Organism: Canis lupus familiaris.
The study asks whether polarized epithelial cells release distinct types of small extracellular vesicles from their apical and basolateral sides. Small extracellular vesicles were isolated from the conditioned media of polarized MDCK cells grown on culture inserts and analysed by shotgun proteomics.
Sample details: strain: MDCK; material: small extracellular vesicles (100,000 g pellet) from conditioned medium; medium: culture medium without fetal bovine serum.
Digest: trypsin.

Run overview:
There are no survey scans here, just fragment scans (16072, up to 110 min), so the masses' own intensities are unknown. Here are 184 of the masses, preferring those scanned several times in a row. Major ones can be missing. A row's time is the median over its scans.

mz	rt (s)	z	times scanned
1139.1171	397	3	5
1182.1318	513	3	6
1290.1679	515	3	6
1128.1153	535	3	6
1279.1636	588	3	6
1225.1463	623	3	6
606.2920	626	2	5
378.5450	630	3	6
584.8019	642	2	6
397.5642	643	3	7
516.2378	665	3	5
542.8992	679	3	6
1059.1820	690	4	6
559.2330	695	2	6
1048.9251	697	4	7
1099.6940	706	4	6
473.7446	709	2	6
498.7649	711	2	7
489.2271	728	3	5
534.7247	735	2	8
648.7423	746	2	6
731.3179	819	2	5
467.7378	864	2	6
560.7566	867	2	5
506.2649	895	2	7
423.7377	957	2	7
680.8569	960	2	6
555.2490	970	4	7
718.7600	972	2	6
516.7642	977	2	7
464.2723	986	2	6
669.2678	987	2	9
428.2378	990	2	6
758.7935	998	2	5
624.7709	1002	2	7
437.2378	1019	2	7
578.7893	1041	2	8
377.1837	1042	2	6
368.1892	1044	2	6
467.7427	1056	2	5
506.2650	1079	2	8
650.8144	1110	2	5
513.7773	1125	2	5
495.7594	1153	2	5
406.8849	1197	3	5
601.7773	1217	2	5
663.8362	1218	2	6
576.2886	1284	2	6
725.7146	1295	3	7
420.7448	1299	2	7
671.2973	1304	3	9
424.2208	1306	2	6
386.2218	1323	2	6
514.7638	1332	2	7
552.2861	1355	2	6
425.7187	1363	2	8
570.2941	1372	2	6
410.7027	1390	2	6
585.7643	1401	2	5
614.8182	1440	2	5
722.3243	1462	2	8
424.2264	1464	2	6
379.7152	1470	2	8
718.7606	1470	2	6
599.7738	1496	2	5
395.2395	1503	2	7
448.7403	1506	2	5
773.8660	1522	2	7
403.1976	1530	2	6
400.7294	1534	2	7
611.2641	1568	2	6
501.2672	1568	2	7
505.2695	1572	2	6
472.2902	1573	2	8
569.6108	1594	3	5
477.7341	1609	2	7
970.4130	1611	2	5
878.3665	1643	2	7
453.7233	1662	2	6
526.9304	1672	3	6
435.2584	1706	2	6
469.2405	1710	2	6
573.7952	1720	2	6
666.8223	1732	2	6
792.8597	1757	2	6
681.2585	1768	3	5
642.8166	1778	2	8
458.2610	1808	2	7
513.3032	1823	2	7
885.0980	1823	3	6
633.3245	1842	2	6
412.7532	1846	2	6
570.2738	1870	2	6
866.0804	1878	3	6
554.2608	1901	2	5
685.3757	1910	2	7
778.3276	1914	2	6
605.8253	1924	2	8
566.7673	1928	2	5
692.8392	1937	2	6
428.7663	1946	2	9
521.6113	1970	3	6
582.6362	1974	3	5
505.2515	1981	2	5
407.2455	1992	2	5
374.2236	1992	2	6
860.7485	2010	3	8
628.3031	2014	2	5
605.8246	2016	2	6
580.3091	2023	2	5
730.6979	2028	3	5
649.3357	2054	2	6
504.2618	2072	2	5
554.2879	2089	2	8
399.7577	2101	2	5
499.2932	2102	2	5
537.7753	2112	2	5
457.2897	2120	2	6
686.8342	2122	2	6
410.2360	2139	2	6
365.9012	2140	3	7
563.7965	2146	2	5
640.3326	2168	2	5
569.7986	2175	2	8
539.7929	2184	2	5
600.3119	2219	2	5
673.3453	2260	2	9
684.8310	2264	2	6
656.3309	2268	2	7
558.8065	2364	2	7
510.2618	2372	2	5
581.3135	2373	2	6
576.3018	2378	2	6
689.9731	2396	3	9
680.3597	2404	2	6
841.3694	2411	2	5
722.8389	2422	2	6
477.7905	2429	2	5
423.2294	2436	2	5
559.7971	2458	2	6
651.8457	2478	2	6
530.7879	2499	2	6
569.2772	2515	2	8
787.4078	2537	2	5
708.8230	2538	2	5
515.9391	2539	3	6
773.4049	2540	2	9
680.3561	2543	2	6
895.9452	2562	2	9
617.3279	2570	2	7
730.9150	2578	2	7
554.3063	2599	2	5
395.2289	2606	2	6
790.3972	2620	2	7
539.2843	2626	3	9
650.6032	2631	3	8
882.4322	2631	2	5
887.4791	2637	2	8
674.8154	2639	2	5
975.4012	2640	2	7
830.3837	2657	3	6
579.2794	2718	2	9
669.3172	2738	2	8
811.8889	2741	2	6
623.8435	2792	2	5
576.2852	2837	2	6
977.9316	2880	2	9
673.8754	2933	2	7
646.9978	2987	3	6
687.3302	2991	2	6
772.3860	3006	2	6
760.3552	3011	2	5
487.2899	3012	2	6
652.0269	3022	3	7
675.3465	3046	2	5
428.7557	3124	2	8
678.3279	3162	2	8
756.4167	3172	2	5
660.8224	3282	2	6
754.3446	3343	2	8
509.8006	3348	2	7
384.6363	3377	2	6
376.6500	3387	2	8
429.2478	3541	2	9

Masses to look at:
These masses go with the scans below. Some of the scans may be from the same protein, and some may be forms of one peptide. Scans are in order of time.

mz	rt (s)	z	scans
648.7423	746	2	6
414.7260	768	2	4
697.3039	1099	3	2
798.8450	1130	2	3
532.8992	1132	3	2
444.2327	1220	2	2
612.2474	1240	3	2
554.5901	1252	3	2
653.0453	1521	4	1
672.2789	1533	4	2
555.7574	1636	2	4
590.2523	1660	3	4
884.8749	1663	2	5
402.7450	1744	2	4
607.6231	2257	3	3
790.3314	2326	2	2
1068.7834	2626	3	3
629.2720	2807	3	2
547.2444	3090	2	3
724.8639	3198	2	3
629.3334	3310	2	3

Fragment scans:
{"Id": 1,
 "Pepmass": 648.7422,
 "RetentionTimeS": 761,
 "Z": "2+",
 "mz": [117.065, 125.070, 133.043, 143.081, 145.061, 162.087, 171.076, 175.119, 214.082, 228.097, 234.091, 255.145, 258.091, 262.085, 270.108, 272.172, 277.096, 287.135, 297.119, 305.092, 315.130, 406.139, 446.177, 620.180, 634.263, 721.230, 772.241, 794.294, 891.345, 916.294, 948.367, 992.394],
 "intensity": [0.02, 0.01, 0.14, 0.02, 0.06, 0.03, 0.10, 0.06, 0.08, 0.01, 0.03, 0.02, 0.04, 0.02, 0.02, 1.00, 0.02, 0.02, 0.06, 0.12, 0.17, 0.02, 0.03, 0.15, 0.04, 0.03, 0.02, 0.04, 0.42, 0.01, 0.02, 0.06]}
Ions assigned: 117.065 = a2; 133.043 = imm(C(cam)); 145.061 = b2; 175.119 = y1; 234.091 = int. C(cam)T-CO; 255.145 = y2-NH3; 258.091 = int. PC(cam); 262.085 = int. C(cam)T; 272.172 = y2; 277.096 = a3; 305.092 = b3; 406.139 = b4; 446.177 = y7 2+; 620.180 = int. PC(cam)SC(cam)D; 634.263 = y5; 794.294 = y6; 891.345 = y7; 992.394 = y8
Proposed sequence: SGC(cam)TPC(cam)SC(cam)DPR, confident

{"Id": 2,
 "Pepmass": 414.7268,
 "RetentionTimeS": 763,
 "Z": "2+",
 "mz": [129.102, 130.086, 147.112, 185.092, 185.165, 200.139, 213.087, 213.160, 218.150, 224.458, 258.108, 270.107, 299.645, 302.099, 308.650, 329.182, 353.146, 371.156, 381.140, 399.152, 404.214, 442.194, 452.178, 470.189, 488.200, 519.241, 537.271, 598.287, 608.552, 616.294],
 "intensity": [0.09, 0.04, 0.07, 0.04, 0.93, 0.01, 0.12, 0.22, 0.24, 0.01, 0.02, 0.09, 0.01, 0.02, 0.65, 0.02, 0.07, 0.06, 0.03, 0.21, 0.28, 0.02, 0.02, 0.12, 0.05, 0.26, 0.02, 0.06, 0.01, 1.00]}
Ions assigned: 129.102 = y1-H2O; 130.086 = y1-NH3; 147.112 = y1; 185.092 = int. PD-CO; 185.165 = a2; 200.139 = y2-H2O; 213.087 = int. PD; 213.160 = b2; 218.150 = y2; 258.108 = int. GEA; 270.107 = int. PDG; 299.645 = y6-H2O 2+; 302.099 = int. DGE; 308.650 = y6 2+; 329.182 = y3-H2O; 399.152 = int. PDGE; 404.214 = y4; 470.189 = int. PDGEA; 519.241 = y5; 598.287 = y6-H2O; 616.294 = y6
Proposed sequence: VLPDGEAK, confident

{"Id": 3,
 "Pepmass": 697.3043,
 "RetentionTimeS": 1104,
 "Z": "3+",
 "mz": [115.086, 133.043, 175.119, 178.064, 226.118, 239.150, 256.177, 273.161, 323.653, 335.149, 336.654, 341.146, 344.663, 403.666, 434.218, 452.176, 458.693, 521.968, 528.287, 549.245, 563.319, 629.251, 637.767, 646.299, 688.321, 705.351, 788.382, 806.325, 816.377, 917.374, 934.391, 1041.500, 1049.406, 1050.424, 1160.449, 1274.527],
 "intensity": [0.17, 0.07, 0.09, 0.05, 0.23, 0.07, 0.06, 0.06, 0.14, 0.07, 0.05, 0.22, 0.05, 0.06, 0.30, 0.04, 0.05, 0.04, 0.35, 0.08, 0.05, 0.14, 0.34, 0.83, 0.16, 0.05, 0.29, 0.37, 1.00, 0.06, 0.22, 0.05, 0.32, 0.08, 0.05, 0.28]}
Ions assigned: 133.043 = imm(C(cam)); 175.119 = y1; 226.118 = int. QP; 239.150 = b2-NH3; 256.177 = b2; 323.653 = y5 2+; 335.149 = y2; 341.146 = int. PQD; 344.663 = b6 2+; 403.666 = y6 2+; 434.218 = y3; 458.693 = y7-H2O 2+; 528.287 = b5; 549.245 = y4; 629.251 = y10-NH3 2+; 637.767 = y10 2+; 646.299 = y5; 688.321 = b6; 788.382 = a7; 806.325 = y6; 816.377 = b7; 917.374 = y7-NH3; 934.391 = y7; 1041.500 = b9; 1049.406 = y8; 1160.449 = y9-NH3; 1274.527 = y10
Proposed sequence: VRSGQC(cam)QPQDQC(cam)PDVC(cam)R, confident

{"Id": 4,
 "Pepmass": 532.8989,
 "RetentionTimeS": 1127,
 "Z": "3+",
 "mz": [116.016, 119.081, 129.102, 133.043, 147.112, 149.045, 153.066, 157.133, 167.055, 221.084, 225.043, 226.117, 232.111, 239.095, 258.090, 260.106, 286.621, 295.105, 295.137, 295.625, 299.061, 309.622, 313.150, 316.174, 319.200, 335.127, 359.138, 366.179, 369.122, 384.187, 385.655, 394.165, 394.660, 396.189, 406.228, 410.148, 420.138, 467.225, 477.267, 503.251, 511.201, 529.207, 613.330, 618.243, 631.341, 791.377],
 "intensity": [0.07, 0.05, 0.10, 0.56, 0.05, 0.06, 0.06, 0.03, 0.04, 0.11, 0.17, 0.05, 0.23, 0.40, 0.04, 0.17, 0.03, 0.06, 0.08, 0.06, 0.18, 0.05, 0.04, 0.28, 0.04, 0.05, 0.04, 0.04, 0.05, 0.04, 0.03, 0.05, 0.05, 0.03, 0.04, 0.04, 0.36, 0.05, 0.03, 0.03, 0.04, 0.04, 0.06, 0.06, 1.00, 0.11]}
Ions assigned: 129.102 = y1-H2O; 133.043 = a1; 147.112 = y1; 226.117 = int. PGA; 232.111 = a2; 258.090 = int. C(cam)P; 260.106 = b2; 313.150 = int. PGAS; 316.174 = y7 2+; 319.200 = y3; 359.138 = int. C(cam)PT; 384.187 = int. PGASA; 396.189 = y8 2+; 406.228 = y4; 420.138 = b3; 477.267 = y5; 613.330 = y7-H2O; 618.243 = b5; 631.341 = y7; 791.377 = y8
Proposed sequence: C(cam)VC(cam)PTSTC(cam)PGASATK, confident

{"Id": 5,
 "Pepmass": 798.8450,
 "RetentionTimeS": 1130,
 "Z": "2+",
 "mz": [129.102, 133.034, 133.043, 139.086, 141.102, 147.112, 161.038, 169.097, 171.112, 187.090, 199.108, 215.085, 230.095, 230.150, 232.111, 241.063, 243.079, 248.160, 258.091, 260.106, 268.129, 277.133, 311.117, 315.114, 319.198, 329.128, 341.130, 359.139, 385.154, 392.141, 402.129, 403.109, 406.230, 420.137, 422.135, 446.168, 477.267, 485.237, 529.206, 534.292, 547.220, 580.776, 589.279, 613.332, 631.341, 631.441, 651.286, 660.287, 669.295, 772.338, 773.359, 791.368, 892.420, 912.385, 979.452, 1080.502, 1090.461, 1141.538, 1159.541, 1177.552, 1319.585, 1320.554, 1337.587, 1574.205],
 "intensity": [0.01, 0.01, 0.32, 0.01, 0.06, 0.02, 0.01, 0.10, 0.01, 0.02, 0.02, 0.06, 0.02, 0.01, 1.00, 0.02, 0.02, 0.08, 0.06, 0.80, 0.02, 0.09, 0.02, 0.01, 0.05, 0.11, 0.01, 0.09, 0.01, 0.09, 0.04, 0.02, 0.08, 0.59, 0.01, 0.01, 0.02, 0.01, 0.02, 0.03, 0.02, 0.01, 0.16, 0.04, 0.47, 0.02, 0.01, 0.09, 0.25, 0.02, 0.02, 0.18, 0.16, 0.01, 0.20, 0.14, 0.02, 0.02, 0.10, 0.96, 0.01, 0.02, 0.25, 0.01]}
Same neutral mass as scan 4, at another charge and at about the same time. The peaks in common include scan 4's b2, b3, y1, y3, y4, y5, y7 and y8.
Ions assigned: 129.102 = y1-H2O; 133.043 = a1; 147.112 = y1; 171.112 = int. PT-CO; 199.108 = int. PT; 230.095 = int. C(cam)P-CO; 230.150 = y2-H2O; 232.111 = a2; 248.160 = y2; 258.091 = int. C(cam)P; 260.106 = b2; 315.114 = int. C(cam)PG; 319.198 = y3; 341.130 = int. C(cam)PT-H2O; 359.139 = int. C(cam)PT; 392.141 = a3; 402.129 = b3-H2O; 406.230 = y4; 420.137 = b3; 446.168 = int. C(cam)PTS; 477.267 = y5; 485.237 = int. PGASAT; 534.292 = y6; 547.220 = int. PTSTC(cam); 589.279 = y12 2+; 613.332 = y7-H2O; 631.341 = y7; 660.287 = y13-H2O 2+; 669.295 = y13 2+; 773.359 = y8-H2O; 791.368 = y8; 892.420 = y9; 979.452 = y10; 1080.502 = y11; 1159.541 = y12-H2O; 1177.552 = y12; 1320.554 = y13-NH3; 1337.587 = y13
Proposed sequence: C(cam)VC(cam)PTSTC(cam)PGASATK, confident

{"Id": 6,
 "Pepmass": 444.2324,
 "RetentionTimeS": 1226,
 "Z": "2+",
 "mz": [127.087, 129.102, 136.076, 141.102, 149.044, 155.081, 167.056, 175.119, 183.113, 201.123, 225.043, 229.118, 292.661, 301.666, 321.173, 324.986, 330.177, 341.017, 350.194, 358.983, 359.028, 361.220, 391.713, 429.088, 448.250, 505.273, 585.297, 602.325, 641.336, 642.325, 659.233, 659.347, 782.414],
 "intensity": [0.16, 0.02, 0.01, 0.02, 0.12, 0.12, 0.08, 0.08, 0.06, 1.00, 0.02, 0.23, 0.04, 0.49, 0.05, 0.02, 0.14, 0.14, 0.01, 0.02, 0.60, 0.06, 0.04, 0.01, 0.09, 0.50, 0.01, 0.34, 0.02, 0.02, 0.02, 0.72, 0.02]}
Ions assigned: 127.087 = int. GP-CO; 155.081 = int. GP; 175.119 = y1; 201.123 = a2; 229.118 = b2; 292.661 = y6-H2O 2+; 301.666 = y6 2+; 321.173 = y7-H2O 2+; 330.177 = y7 2+; 361.220 = y3; 448.250 = y4; 505.273 = y5; 585.297 = y6-NH3; 602.325 = y6; 641.336 = y7-H2O; 642.325 = y7-NH3; 659.347 = y7
Proposed sequence: DLGPGSSVR, confident

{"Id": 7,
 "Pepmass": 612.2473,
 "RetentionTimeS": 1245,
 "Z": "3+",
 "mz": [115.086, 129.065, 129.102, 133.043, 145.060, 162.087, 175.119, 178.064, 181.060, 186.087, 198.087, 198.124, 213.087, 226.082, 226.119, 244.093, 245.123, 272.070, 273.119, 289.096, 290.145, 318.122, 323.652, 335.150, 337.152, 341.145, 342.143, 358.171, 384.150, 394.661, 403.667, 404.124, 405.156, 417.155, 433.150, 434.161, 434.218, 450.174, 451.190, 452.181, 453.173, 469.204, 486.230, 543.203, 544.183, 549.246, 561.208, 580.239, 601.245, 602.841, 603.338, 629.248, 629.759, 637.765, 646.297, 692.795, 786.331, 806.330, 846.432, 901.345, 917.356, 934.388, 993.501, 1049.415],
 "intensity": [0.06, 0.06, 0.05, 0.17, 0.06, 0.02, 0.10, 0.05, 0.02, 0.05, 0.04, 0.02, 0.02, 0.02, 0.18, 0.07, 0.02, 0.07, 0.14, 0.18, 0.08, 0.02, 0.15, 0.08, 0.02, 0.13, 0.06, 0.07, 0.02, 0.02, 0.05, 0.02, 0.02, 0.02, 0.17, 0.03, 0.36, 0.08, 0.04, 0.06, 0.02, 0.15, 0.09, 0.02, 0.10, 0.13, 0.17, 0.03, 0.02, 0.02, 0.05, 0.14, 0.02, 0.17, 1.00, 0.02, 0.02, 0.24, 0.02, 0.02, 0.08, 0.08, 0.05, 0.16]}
Against scan 3, this peptide measures about 255.17 Da lighter. Recurring here: that scan's y4, y5, y5 2+, y6, y6 2+, y7, y8 and y10 2+. Shifted by that mass: that scan's b5 to 273.119 (b3 here), b6 to 433.150 (b4 here), b7 to 561.208 (b5 here).
Ions assigned: 133.043 = imm(C(cam)); 145.060 = b2; 175.119 = y1; 186.087 = int. GQ; 198.124 = int. QP-CO; 213.087 = int. PD; 226.119 = int. QP; 244.093 = int. QD; 245.123 = a3; 273.119 = b3; 289.096 = int. QC(cam); 318.122 = y2-NH3; 323.652 = y5 2+; 335.150 = y2; 341.145 = int. PQD; 394.661 = y6-H2O 2+; 403.667 = y6 2+; 404.124 = int. DQC(cam); 405.156 = a4; 417.155 = int. QC(cam)Q; 433.150 = b4; 434.218 = y3; 469.204 = int. QPQD; 543.203 = b5-H2O; 544.183 = b5-NH3; 549.246 = y4; 561.208 = b5; 580.239 = y9-H2O 2+; 629.248 = y10-NH3 2+; 637.765 = y10 2+; 646.297 = y5; 692.795 = y11-H2O 2+; 806.330 = y6; 901.345 = b8; 917.356 = y7-NH3; 934.388 = y7; 1049.415 = y8
Proposed sequence: SGQC(cam)QPQDQC(cam)PDVC(cam)R, confident

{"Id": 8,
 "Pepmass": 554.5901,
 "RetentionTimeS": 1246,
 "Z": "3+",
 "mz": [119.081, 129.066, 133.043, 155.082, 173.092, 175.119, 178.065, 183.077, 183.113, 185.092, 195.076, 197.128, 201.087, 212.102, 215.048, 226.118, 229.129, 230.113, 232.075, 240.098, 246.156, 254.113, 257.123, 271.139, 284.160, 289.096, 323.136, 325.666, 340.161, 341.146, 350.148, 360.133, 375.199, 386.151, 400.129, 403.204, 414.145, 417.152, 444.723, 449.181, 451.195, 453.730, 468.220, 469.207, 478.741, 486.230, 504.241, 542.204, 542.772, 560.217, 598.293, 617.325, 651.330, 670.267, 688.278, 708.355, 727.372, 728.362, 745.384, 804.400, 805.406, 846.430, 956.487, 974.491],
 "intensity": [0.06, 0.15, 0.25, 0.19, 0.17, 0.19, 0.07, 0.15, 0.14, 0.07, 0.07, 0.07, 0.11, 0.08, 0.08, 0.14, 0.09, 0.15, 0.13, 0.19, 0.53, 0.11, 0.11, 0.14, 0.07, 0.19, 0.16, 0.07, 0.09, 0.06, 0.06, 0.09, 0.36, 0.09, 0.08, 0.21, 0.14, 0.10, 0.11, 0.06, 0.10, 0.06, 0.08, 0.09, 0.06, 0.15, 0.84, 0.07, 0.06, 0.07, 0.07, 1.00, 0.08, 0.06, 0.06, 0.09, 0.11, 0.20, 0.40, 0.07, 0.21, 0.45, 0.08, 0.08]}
Ions assigned: 133.043 = imm(C(cam)); 173.092 = a2; 175.119 = y1; 183.077 = b2-H2O; 201.087 = b2; 212.102 = int. QT-H2O; 229.129 = y2-NH3; 230.113 = int. QT; 232.075 = int. AC(cam); 246.156 = y2; 254.113 = b3-H2O; 257.123 = int. QQ; 289.096 = int. C(cam)Q; 360.133 = int. AC(cam)Q; 375.199 = y3; 414.145 = b4-H2O; 417.152 = int. C(cam)QQ; 478.741 = y8-H2O 2+; 486.230 = y4-H2O; 504.241 = y4; 542.204 = b5-H2O; 542.772 = y9-H2O 2+; 560.217 = b5; 617.325 = y5; 670.267 = b6-H2O; 688.278 = b6; 727.372 = y6-H2O; 728.362 = y6-NH3; 745.384 = y6; 846.430 = y7; 956.487 = y8-H2O; 974.491 = y8
Proposed sequence: EAAC(cam)QQQTQIEEAR, confident

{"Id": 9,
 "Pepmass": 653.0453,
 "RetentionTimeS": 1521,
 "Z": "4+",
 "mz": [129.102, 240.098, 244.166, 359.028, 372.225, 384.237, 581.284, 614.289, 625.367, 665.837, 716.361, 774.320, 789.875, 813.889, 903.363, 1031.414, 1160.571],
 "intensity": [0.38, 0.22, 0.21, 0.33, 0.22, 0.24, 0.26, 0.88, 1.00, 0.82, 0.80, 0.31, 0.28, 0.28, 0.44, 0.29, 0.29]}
Ions assigned: 129.102 = y1-H2O; 244.166 = y2; 372.225 = y4; 384.237 = b4; 614.289 = b6; 625.367 = y7; 665.837 = y13 2+; 716.361 = y14 2+; 774.320 = b7; 789.875 = y15 2+; 903.363 = b8; 1031.414 = b9; 1160.571 = y11
Proposed sequence: GAVRDDC(cam)EQM(ox)TGLC(cam)SC(cam)KPGVAGPK, probable

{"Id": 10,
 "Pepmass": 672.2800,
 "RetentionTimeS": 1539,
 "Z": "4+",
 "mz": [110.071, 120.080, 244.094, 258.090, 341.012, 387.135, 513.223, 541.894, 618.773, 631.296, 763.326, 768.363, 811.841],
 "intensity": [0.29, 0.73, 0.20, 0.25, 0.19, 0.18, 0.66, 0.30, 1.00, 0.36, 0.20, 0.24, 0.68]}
Ions assigned: 110.071 = imm(H); 120.080 = imm(F); 258.090 = int. PC(cam); 387.135 = int. PC(cam)E; 513.223 = y9 2+; 618.773 = y11 2+; 631.296 = y6; 768.363 = y7; 811.841 = y14 2+
Proposed sequence: FGPTC(cam)SGDKNPC(cam)EPNPC(cam)HGAAPC(cam)R, possible

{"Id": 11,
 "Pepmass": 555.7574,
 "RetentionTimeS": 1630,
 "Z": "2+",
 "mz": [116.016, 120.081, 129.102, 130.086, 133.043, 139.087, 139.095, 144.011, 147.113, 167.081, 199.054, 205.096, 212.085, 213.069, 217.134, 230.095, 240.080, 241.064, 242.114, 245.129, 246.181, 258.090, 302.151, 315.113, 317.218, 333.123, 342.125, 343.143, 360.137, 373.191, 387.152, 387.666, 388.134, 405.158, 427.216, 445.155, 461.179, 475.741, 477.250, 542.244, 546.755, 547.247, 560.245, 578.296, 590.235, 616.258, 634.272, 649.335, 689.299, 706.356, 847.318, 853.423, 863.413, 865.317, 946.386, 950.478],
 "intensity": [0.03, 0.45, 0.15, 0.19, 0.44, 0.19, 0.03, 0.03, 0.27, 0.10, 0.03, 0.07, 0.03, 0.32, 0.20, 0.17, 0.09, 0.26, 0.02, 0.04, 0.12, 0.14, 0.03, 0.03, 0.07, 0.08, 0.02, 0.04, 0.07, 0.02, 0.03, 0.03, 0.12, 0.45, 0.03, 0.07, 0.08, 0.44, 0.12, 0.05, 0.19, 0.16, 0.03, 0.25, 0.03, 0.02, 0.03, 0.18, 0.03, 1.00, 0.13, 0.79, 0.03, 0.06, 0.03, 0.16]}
Ions assigned: 120.081 = imm(F); 129.102 = y1-H2O; 130.086 = y1-NH3; 133.043 = a1; 147.113 = y1; 205.096 = int. FG; 217.134 = int. PF-CO; 230.095 = a2; 240.080 = b2-H2O; 245.129 = int. PF; 246.181 = y2; 258.090 = b2; 302.151 = int. PFG; 315.113 = int. ATC(cam)-H2O; 317.218 = y3; 333.123 = int. ATC(cam); 387.152 = b3-H2O; 405.158 = b3; 427.216 = y8 2+; 475.741 = y9 2+; 477.250 = y4; 546.755 = precursor-H2O 2+; 547.247 = precursor-NH3 2+; 578.296 = y5; 616.258 = b6-H2O; 649.335 = y6; 706.356 = y7; 847.318 = b8-H2O; 853.423 = y8; 946.386 = b9-H2O; 950.478 = y9
Proposed sequence: C(cam)PFGATC(cam)AVK, confident

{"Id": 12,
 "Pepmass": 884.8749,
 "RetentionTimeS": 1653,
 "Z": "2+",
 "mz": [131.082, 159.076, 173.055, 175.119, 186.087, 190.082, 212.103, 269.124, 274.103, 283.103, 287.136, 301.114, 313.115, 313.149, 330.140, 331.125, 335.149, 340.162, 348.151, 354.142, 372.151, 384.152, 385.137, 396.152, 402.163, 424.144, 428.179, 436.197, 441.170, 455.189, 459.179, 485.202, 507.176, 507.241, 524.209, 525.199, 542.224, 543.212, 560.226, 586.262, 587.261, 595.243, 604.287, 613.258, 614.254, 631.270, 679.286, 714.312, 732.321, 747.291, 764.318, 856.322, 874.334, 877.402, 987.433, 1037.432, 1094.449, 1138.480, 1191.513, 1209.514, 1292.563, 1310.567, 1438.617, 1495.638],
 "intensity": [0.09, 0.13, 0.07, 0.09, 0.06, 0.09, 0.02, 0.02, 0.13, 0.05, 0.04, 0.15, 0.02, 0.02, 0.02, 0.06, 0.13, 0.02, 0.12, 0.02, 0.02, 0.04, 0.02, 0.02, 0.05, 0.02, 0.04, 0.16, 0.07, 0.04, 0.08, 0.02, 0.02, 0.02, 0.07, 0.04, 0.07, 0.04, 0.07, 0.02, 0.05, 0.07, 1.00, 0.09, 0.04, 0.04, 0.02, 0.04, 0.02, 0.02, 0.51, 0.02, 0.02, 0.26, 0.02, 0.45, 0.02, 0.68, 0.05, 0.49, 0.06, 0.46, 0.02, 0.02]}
Ions assigned: 131.082 = a2; 159.076 = b2; 173.055 = int. DG; 175.119 = y1; 186.087 = int. GQ; 269.124 = int. GQT-H2O; 274.103 = b3; 287.136 = int. GQT; 301.114 = int. DGQ; 313.115 = b4-H2O; 331.125 = b4; 335.149 = y2; 372.151 = int. ADGQ; 402.163 = int. DGQT; 436.197 = y3; 441.170 = b5-H2O; 459.179 = b5; 542.224 = b6-H2O; 560.226 = b6; 587.261 = y5-NH3; 604.287 = y5; 613.258 = b7-H2O; 631.270 = b7; 732.321 = b8; 747.291 = y6-NH3; 764.318 = y6; 874.334 = b9-H2O; 877.402 = y7; 1037.432 = y8; 1138.480 = y9; 1191.513 = y10-H2O; 1209.514 = y10; 1292.563 = y11-H2O; 1310.567 = y11; 1438.617 = y12; 1495.638 = y13
Proposed sequence: SADGQTATC(cam)LC(cam)PATC(cam)R, confident

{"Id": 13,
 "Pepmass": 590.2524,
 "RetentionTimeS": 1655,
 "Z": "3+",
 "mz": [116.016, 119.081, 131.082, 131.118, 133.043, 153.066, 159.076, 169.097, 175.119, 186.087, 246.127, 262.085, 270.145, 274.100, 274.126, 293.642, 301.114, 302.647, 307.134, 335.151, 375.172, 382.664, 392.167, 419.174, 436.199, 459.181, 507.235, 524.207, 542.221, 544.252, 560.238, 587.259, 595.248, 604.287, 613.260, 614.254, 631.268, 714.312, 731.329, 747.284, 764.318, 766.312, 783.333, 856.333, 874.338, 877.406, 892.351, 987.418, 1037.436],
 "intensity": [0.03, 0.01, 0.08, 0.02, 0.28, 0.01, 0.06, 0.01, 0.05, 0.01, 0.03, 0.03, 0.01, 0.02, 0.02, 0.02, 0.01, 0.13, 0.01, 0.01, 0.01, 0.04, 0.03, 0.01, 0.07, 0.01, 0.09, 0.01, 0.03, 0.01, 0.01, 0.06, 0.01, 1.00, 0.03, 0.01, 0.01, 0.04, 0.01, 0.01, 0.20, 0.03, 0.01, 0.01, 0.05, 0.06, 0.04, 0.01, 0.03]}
The same neutral mass as scan 12, at another charge and at about the same time. Shared peaks include that scan's b7, y1, y2, y3, y5, y6, y7 and y8.
Ions assigned: 131.082 = a2; 133.043 = imm(C(cam)); 159.076 = b2; 169.097 = int. PA; 175.119 = y1; 186.087 = int. GQ; 262.085 = int. TC(cam); 270.145 = int. PAT; 274.100 = b3; 293.642 = y5-H2O 2+; 301.114 = int. DGQ; 302.647 = y5 2+; 335.151 = y2; 375.172 = int. TC(cam)L; 382.664 = y6 2+; 419.174 = y3-NH3; 436.199 = y3; 459.181 = b5; 507.235 = y4; 542.221 = b6-H2O; 560.238 = b6; 587.259 = y5-NH3; 604.287 = y5; 613.260 = b7-H2O; 631.268 = b7; 714.312 = b8-H2O; 747.284 = y6-NH3; 764.318 = y6; 874.338 = b9-H2O; 877.406 = y7; 892.351 = b9; 987.418 = b10-H2O; 1037.436 = y8
Proposed sequence: SADGQTATC(cam)LC(cam)PATC(cam)R, confident

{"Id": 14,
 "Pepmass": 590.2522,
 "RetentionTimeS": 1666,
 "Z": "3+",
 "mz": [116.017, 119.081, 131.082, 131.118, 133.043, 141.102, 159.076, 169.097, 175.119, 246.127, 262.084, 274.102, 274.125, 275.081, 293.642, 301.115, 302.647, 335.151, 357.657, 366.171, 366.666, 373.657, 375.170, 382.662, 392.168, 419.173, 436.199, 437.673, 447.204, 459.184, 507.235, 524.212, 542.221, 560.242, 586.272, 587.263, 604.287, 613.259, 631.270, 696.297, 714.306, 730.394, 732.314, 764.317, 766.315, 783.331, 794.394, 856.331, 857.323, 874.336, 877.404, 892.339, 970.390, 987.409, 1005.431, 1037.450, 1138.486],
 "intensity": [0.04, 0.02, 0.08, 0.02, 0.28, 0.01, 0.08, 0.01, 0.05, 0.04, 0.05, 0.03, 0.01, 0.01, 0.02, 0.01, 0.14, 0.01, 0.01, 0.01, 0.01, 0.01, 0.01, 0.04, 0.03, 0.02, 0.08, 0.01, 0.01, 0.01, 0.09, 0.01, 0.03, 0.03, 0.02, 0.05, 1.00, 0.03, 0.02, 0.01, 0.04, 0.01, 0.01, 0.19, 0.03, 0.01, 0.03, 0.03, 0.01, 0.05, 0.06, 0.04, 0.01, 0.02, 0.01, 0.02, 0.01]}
The same neutral mass as scan 12, at another charge and at about the same time. The peaks in common include that scan's b8, y1, y2, y3, y5, y6, y7 and y9.
Ions assigned: 131.082 = a2; 133.043 = imm(C(cam)); 141.102 = int. PA-CO; 159.076 = b2; 169.097 = int. PA; 175.119 = y1; 262.084 = int. TC(cam); 274.102 = b3; 293.642 = y5-H2O 2+; 301.115 = int. DGQ; 302.647 = y5 2+; 335.151 = y2; 373.657 = y6-H2O 2+; 375.170 = int. TC(cam)L; 382.662 = y6 2+; 419.173 = y3-NH3; 436.199 = y3; 459.184 = b5; 507.235 = y4; 542.221 = b6-H2O; 586.272 = y5-H2O; 587.263 = y5-NH3; 604.287 = y5; 613.259 = b7-H2O; 631.270 = b7; 714.306 = b8-H2O; 732.314 = b8; 764.317 = y6; 874.336 = b9-H2O; 877.404 = y7; 892.339 = b9; 987.409 = b10-H2O; 1005.431 = b10; 1138.486 = y9
Proposed sequence: SADGQTATC(cam)LC(cam)PATC(cam)R, confident

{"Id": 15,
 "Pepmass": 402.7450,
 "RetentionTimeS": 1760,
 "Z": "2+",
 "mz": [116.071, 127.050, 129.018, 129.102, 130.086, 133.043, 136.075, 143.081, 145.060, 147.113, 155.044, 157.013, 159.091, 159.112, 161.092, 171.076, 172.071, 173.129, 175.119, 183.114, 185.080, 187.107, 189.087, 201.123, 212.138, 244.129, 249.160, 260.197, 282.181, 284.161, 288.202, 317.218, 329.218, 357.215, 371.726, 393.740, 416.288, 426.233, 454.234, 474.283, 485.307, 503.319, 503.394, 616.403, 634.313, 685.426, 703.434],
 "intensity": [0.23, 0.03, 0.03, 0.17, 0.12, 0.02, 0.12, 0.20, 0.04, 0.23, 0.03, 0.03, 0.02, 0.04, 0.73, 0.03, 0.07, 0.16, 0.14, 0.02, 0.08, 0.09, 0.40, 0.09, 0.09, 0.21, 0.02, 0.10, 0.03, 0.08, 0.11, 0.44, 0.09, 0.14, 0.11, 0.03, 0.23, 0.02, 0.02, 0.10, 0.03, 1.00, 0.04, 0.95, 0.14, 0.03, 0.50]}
Ions assigned: 129.102 = y1-H2O; 130.086 = y1-NH3; 147.113 = y1; 159.112 = int. SV-CO; 161.092 = a2; 171.076 = b2-H2O; 173.129 = int. SI-CO; 183.114 = int. SI-H2O; 187.107 = int. SV; 189.087 = b2; 201.123 = int. SI; 244.129 = int. SVG; 260.197 = y2; 284.161 = b3-H2O; 317.218 = y3; 357.215 = int. ISVG; 393.740 = precursor-H2O 2+; 416.288 = y4; 485.307 = y5-H2O; 503.319 = y5; 616.403 = y6; 685.426 = y7-H2O; 703.434 = y7
Proposed sequence: TSISVGLK, confident

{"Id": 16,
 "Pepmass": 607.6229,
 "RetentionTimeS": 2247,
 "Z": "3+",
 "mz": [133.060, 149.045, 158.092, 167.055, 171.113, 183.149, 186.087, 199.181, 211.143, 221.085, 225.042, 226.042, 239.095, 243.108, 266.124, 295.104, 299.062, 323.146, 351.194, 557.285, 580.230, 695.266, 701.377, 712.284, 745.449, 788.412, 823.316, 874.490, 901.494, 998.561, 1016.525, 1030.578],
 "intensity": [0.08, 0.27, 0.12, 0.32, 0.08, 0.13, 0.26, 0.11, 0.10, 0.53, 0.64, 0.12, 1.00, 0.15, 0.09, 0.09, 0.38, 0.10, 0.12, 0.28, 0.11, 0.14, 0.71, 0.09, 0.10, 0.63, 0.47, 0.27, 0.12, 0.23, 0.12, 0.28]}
Ions assigned: 158.092 = y1-NH3; 266.124 = b2; 323.146 = b3; 351.194 = y6 2+; 580.230 = b5; 695.266 = b6; 701.377 = y6; 788.412 = y7; 823.316 = b7; 901.494 = y8; 998.561 = y9
Proposed sequence: HQGPC(cam)DQPLSPC(cam)LGVR, confident

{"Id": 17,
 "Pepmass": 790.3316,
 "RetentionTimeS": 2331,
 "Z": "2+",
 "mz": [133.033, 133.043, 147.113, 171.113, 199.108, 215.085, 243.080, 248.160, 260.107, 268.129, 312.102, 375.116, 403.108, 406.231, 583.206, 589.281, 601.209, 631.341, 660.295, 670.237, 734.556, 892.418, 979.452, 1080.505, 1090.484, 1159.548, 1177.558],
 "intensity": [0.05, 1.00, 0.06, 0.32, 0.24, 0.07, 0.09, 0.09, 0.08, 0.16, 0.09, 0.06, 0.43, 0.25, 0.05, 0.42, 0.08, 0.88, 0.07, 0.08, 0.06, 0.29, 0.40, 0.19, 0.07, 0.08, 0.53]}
Against scan 4, this peptide measures about 17.03 Da lighter. Shared peaks include scan 4's y1, y4 and y7. Shifted by that mass: that scan's b2 to 243.080, b3 to 403.108, b5 to 601.209.
Ions assigned: 133.043 = imm(C(cam)); 147.113 = y1; 171.113 = int. PT-CO; 199.108 = int. PT; 215.085 = a2; 243.080 = b2; 248.160 = y2; 260.107 = int. VC(cam); 375.116 = a3; 403.108 = b3; 406.231 = y4; 583.206 = b5-H2O; 589.281 = y12 2+; 601.209 = b5; 631.341 = y7; 660.295 = y13-H2O 2+; 670.237 = b6-H2O; 892.418 = y9; 979.452 = y10; 1080.505 = y11; 1159.548 = y12-H2O; 1177.558 = y12
Proposed sequence: C(pyrocam)VC(cam)PTSTC(cam)PGASATK, likely

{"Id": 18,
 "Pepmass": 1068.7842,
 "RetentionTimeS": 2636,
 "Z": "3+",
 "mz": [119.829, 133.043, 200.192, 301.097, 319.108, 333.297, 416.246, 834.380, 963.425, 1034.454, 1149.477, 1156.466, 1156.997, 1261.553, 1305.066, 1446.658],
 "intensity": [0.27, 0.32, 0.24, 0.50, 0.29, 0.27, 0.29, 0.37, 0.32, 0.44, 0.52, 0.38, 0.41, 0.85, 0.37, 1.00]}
Ions assigned: 133.043 = imm(C(cam)); 301.097 = b3-H2O; 319.108 = b3; 416.246 = y4; 834.380 = y8; 963.425 = y9; 1034.454 = y10; 1149.477 = y11; 1156.466 = y22 2+; 1261.553 = y24 2+; 1305.066 = y25 2+; 1446.658 = y14
Proposed sequence: ASC(cam)YNSPLGC(cam)C(cam)SDGKTPSLDAEGSNC(cam)PATK, probable

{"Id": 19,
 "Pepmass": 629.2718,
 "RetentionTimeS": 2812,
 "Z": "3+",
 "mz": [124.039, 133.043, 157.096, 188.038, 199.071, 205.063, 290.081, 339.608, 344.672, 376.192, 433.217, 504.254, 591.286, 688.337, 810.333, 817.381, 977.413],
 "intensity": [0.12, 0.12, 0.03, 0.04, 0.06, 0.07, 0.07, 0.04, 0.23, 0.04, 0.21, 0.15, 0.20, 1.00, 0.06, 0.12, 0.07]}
Ions assigned: 133.043 = imm(C(cam)); 205.063 = b2; 290.081 = int. C(cam)E; 344.672 = y8 2+; 376.192 = y4; 433.217 = y5; 504.254 = y6; 591.286 = y7; 688.337 = y8; 810.333 = b8; 817.381 = y9; 977.413 = y10
Proposed sequence: GM(ox)LC(cam)GFGAVC(cam)EPSAGGSGR, confident

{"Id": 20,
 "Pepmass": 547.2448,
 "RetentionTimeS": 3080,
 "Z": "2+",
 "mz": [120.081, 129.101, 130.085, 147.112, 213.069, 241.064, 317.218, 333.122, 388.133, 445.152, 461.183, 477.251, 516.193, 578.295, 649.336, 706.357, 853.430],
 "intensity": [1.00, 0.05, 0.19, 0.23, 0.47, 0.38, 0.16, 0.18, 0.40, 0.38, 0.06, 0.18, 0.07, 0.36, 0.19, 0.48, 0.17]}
Compared with scan 11, the neutral mass is about 17.03 Da lighter. The peaks in common include that scan's y1, y3, y4, y5, y6, y7 and y8. Moved by the same mass: that scan's b2 to 241.064, b3 to 388.133.
Ions assigned: 120.081 = imm(F); 129.101 = y1-H2O; 130.085 = y1-NH3; 147.112 = y1; 213.069 = a2; 241.064 = b2; 317.218 = y3; 333.122 = int. ATC(cam); 388.133 = b3; 445.152 = b4; 477.251 = y4; 516.193 = b5; 578.295 = y5; 649.336 = y6; 706.357 = y7; 853.430 = y8
Proposed sequence: C(pyrocam)PFGATC(cam)AVK, likely

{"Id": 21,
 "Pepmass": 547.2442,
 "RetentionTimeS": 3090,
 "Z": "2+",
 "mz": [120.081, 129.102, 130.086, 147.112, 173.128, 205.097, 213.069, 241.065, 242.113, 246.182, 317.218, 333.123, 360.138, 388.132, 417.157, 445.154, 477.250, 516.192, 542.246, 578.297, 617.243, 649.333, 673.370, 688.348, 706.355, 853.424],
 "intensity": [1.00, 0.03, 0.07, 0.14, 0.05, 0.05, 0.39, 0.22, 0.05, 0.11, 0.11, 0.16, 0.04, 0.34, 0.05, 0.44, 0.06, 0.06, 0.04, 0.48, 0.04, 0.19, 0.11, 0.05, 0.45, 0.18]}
Compared with scan 11, the neutral mass is about 17.03 Da lighter. Shared peaks include that scan's y1, y2, y3, y4, y5, y6, y7 and y8. Moved by the same mass: scan 11's b2 to 241.065, b3 to 388.132.
Ions assigned: 120.081 = imm(F); 129.102 = y1-H2O; 130.086 = y1-NH3; 147.112 = y1; 205.097 = int. FG; 213.069 = a2; 241.065 = b2; 246.182 = y2; 317.218 = y3; 333.123 = int. ATC(cam); 360.138 = a3; 388.132 = b3; 417.157 = a4; 445.154 = b4; 477.250 = y4; 516.192 = b5; 578.297 = y5; 617.243 = b6; 649.333 = y6; 688.348 = y7-H2O; 706.355 = y7; 853.424 = y8
Proposed sequence: C(pyrocam)PFGATC(cam)AVK, likely

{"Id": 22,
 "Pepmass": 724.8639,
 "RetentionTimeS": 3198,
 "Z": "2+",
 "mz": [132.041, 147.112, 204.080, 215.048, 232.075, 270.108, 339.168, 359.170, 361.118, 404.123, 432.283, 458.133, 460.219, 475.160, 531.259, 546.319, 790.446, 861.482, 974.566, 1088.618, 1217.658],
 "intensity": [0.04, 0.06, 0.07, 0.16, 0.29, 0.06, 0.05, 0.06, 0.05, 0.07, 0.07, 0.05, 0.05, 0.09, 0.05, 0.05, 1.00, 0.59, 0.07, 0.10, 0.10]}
Ions assigned: 147.112 = y1; 204.080 = a2; 232.075 = b2; 359.170 = int. PFN; 361.118 = b3; 404.123 = int. C(cam)EN; 432.283 = y4; 458.133 = b4-NH3; 460.219 = int. PFNT; 475.160 = b4; 531.259 = int. PFNTA; 546.319 = y5; 790.446 = y7; 861.482 = y8; 974.566 = y9; 1088.618 = y10; 1217.658 = y11
Proposed sequence: AC(cam)ENLAPFNTALK, confident

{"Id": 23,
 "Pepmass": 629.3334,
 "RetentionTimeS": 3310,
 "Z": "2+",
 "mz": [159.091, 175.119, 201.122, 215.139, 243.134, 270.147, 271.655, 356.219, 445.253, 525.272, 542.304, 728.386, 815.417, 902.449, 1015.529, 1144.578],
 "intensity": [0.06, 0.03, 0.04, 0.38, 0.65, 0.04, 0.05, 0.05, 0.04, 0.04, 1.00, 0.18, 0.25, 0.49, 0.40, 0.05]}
Ions assigned: 159.091 = imm(W); 175.119 = y1; 201.122 = int. LS; 215.139 = a2; 243.134 = b2; 271.655 = y6 2+; 356.219 = b3; 445.253 = y5; 525.272 = y6-NH3; 542.304 = y6; 728.386 = y7; 815.417 = y8; 902.449 = y9; 1015.529 = y10; 1144.578 = y11
Proposed sequence: LELSSWPGAAAR, confident

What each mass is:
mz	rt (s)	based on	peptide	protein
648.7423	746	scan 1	SGC(cam)TPC(cam)SC(cam)DPR	AGRN
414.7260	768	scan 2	VLPDGEAK	AGRN
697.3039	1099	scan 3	VRSGQC(cam)QPQDQC(cam)PDVC(cam)R	AGRN
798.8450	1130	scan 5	C(cam)VC(cam)PTSTC(cam)PGASATK	AGRN
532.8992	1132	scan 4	C(cam)VC(cam)PTSTC(cam)PGASATK	AGRN
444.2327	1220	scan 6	DLGPGSSVR	AGRN
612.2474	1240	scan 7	SGQC(cam)QPQDQC(cam)PDVC(cam)R	AGRN
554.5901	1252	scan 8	EAAC(cam)QQQTQIEEAR	AGRN
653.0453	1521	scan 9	GAVRDDC(cam)EQM(ox)TGLC(cam)SC(cam)KPGVAGPK	AGRN
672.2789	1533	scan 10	FGPTC(cam)SGDKNPC(cam)EPNPC(cam)HGAAPC(cam)R (uncertain)	AGRN, if the peptide is right
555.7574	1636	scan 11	C(cam)PFGATC(cam)AVK	AGRN
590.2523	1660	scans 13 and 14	SADGQTATC(cam)LC(cam)PATC(cam)R	AGRN
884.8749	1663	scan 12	SADGQTATC(cam)LC(cam)PATC(cam)R	AGRN
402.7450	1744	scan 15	TSISVGLK	AGRN
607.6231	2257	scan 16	HQGPC(cam)DQPLSPC(cam)LGVR	AGRN
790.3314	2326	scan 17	C(pyrocam)VC(cam)PTSTC(cam)PGASATK (uncertain)	AGRN, if the peptide is right
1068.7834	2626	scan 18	ASC(cam)YNSPLGC(cam)C(cam)SDGKTPSLDAEGSNC(cam)PATK	AGRN
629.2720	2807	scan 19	GM(ox)LC(cam)GFGAVC(cam)EPSAGGSGR	AGRN
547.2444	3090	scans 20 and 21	C(pyrocam)PFGATC(cam)AVK (uncertain)	AGRN, if the peptide is right
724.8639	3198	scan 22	AC(cam)ENLAPFNTALK	AIMP2
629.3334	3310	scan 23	LELSSWPGAAAR	AGRN

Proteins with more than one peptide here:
- Scans 1, 2, 3, 4, 5, 6, 7, 8, 9, 11, 12, 13, 14, 15, 16, 18, 19 and 23: 15 peptides of Agrin (AGRN, A0A8C0Q319). These scans cover residues 176-194, 264-279, 386-402, 459-484, 649-662, 871-905, 950-964, 1130-1159, 1220-1228, 1538-1545, 1558-1569 and 1633-1640 of its 2096 residues. Scans 10, 17, 20 and 21 may belong here too.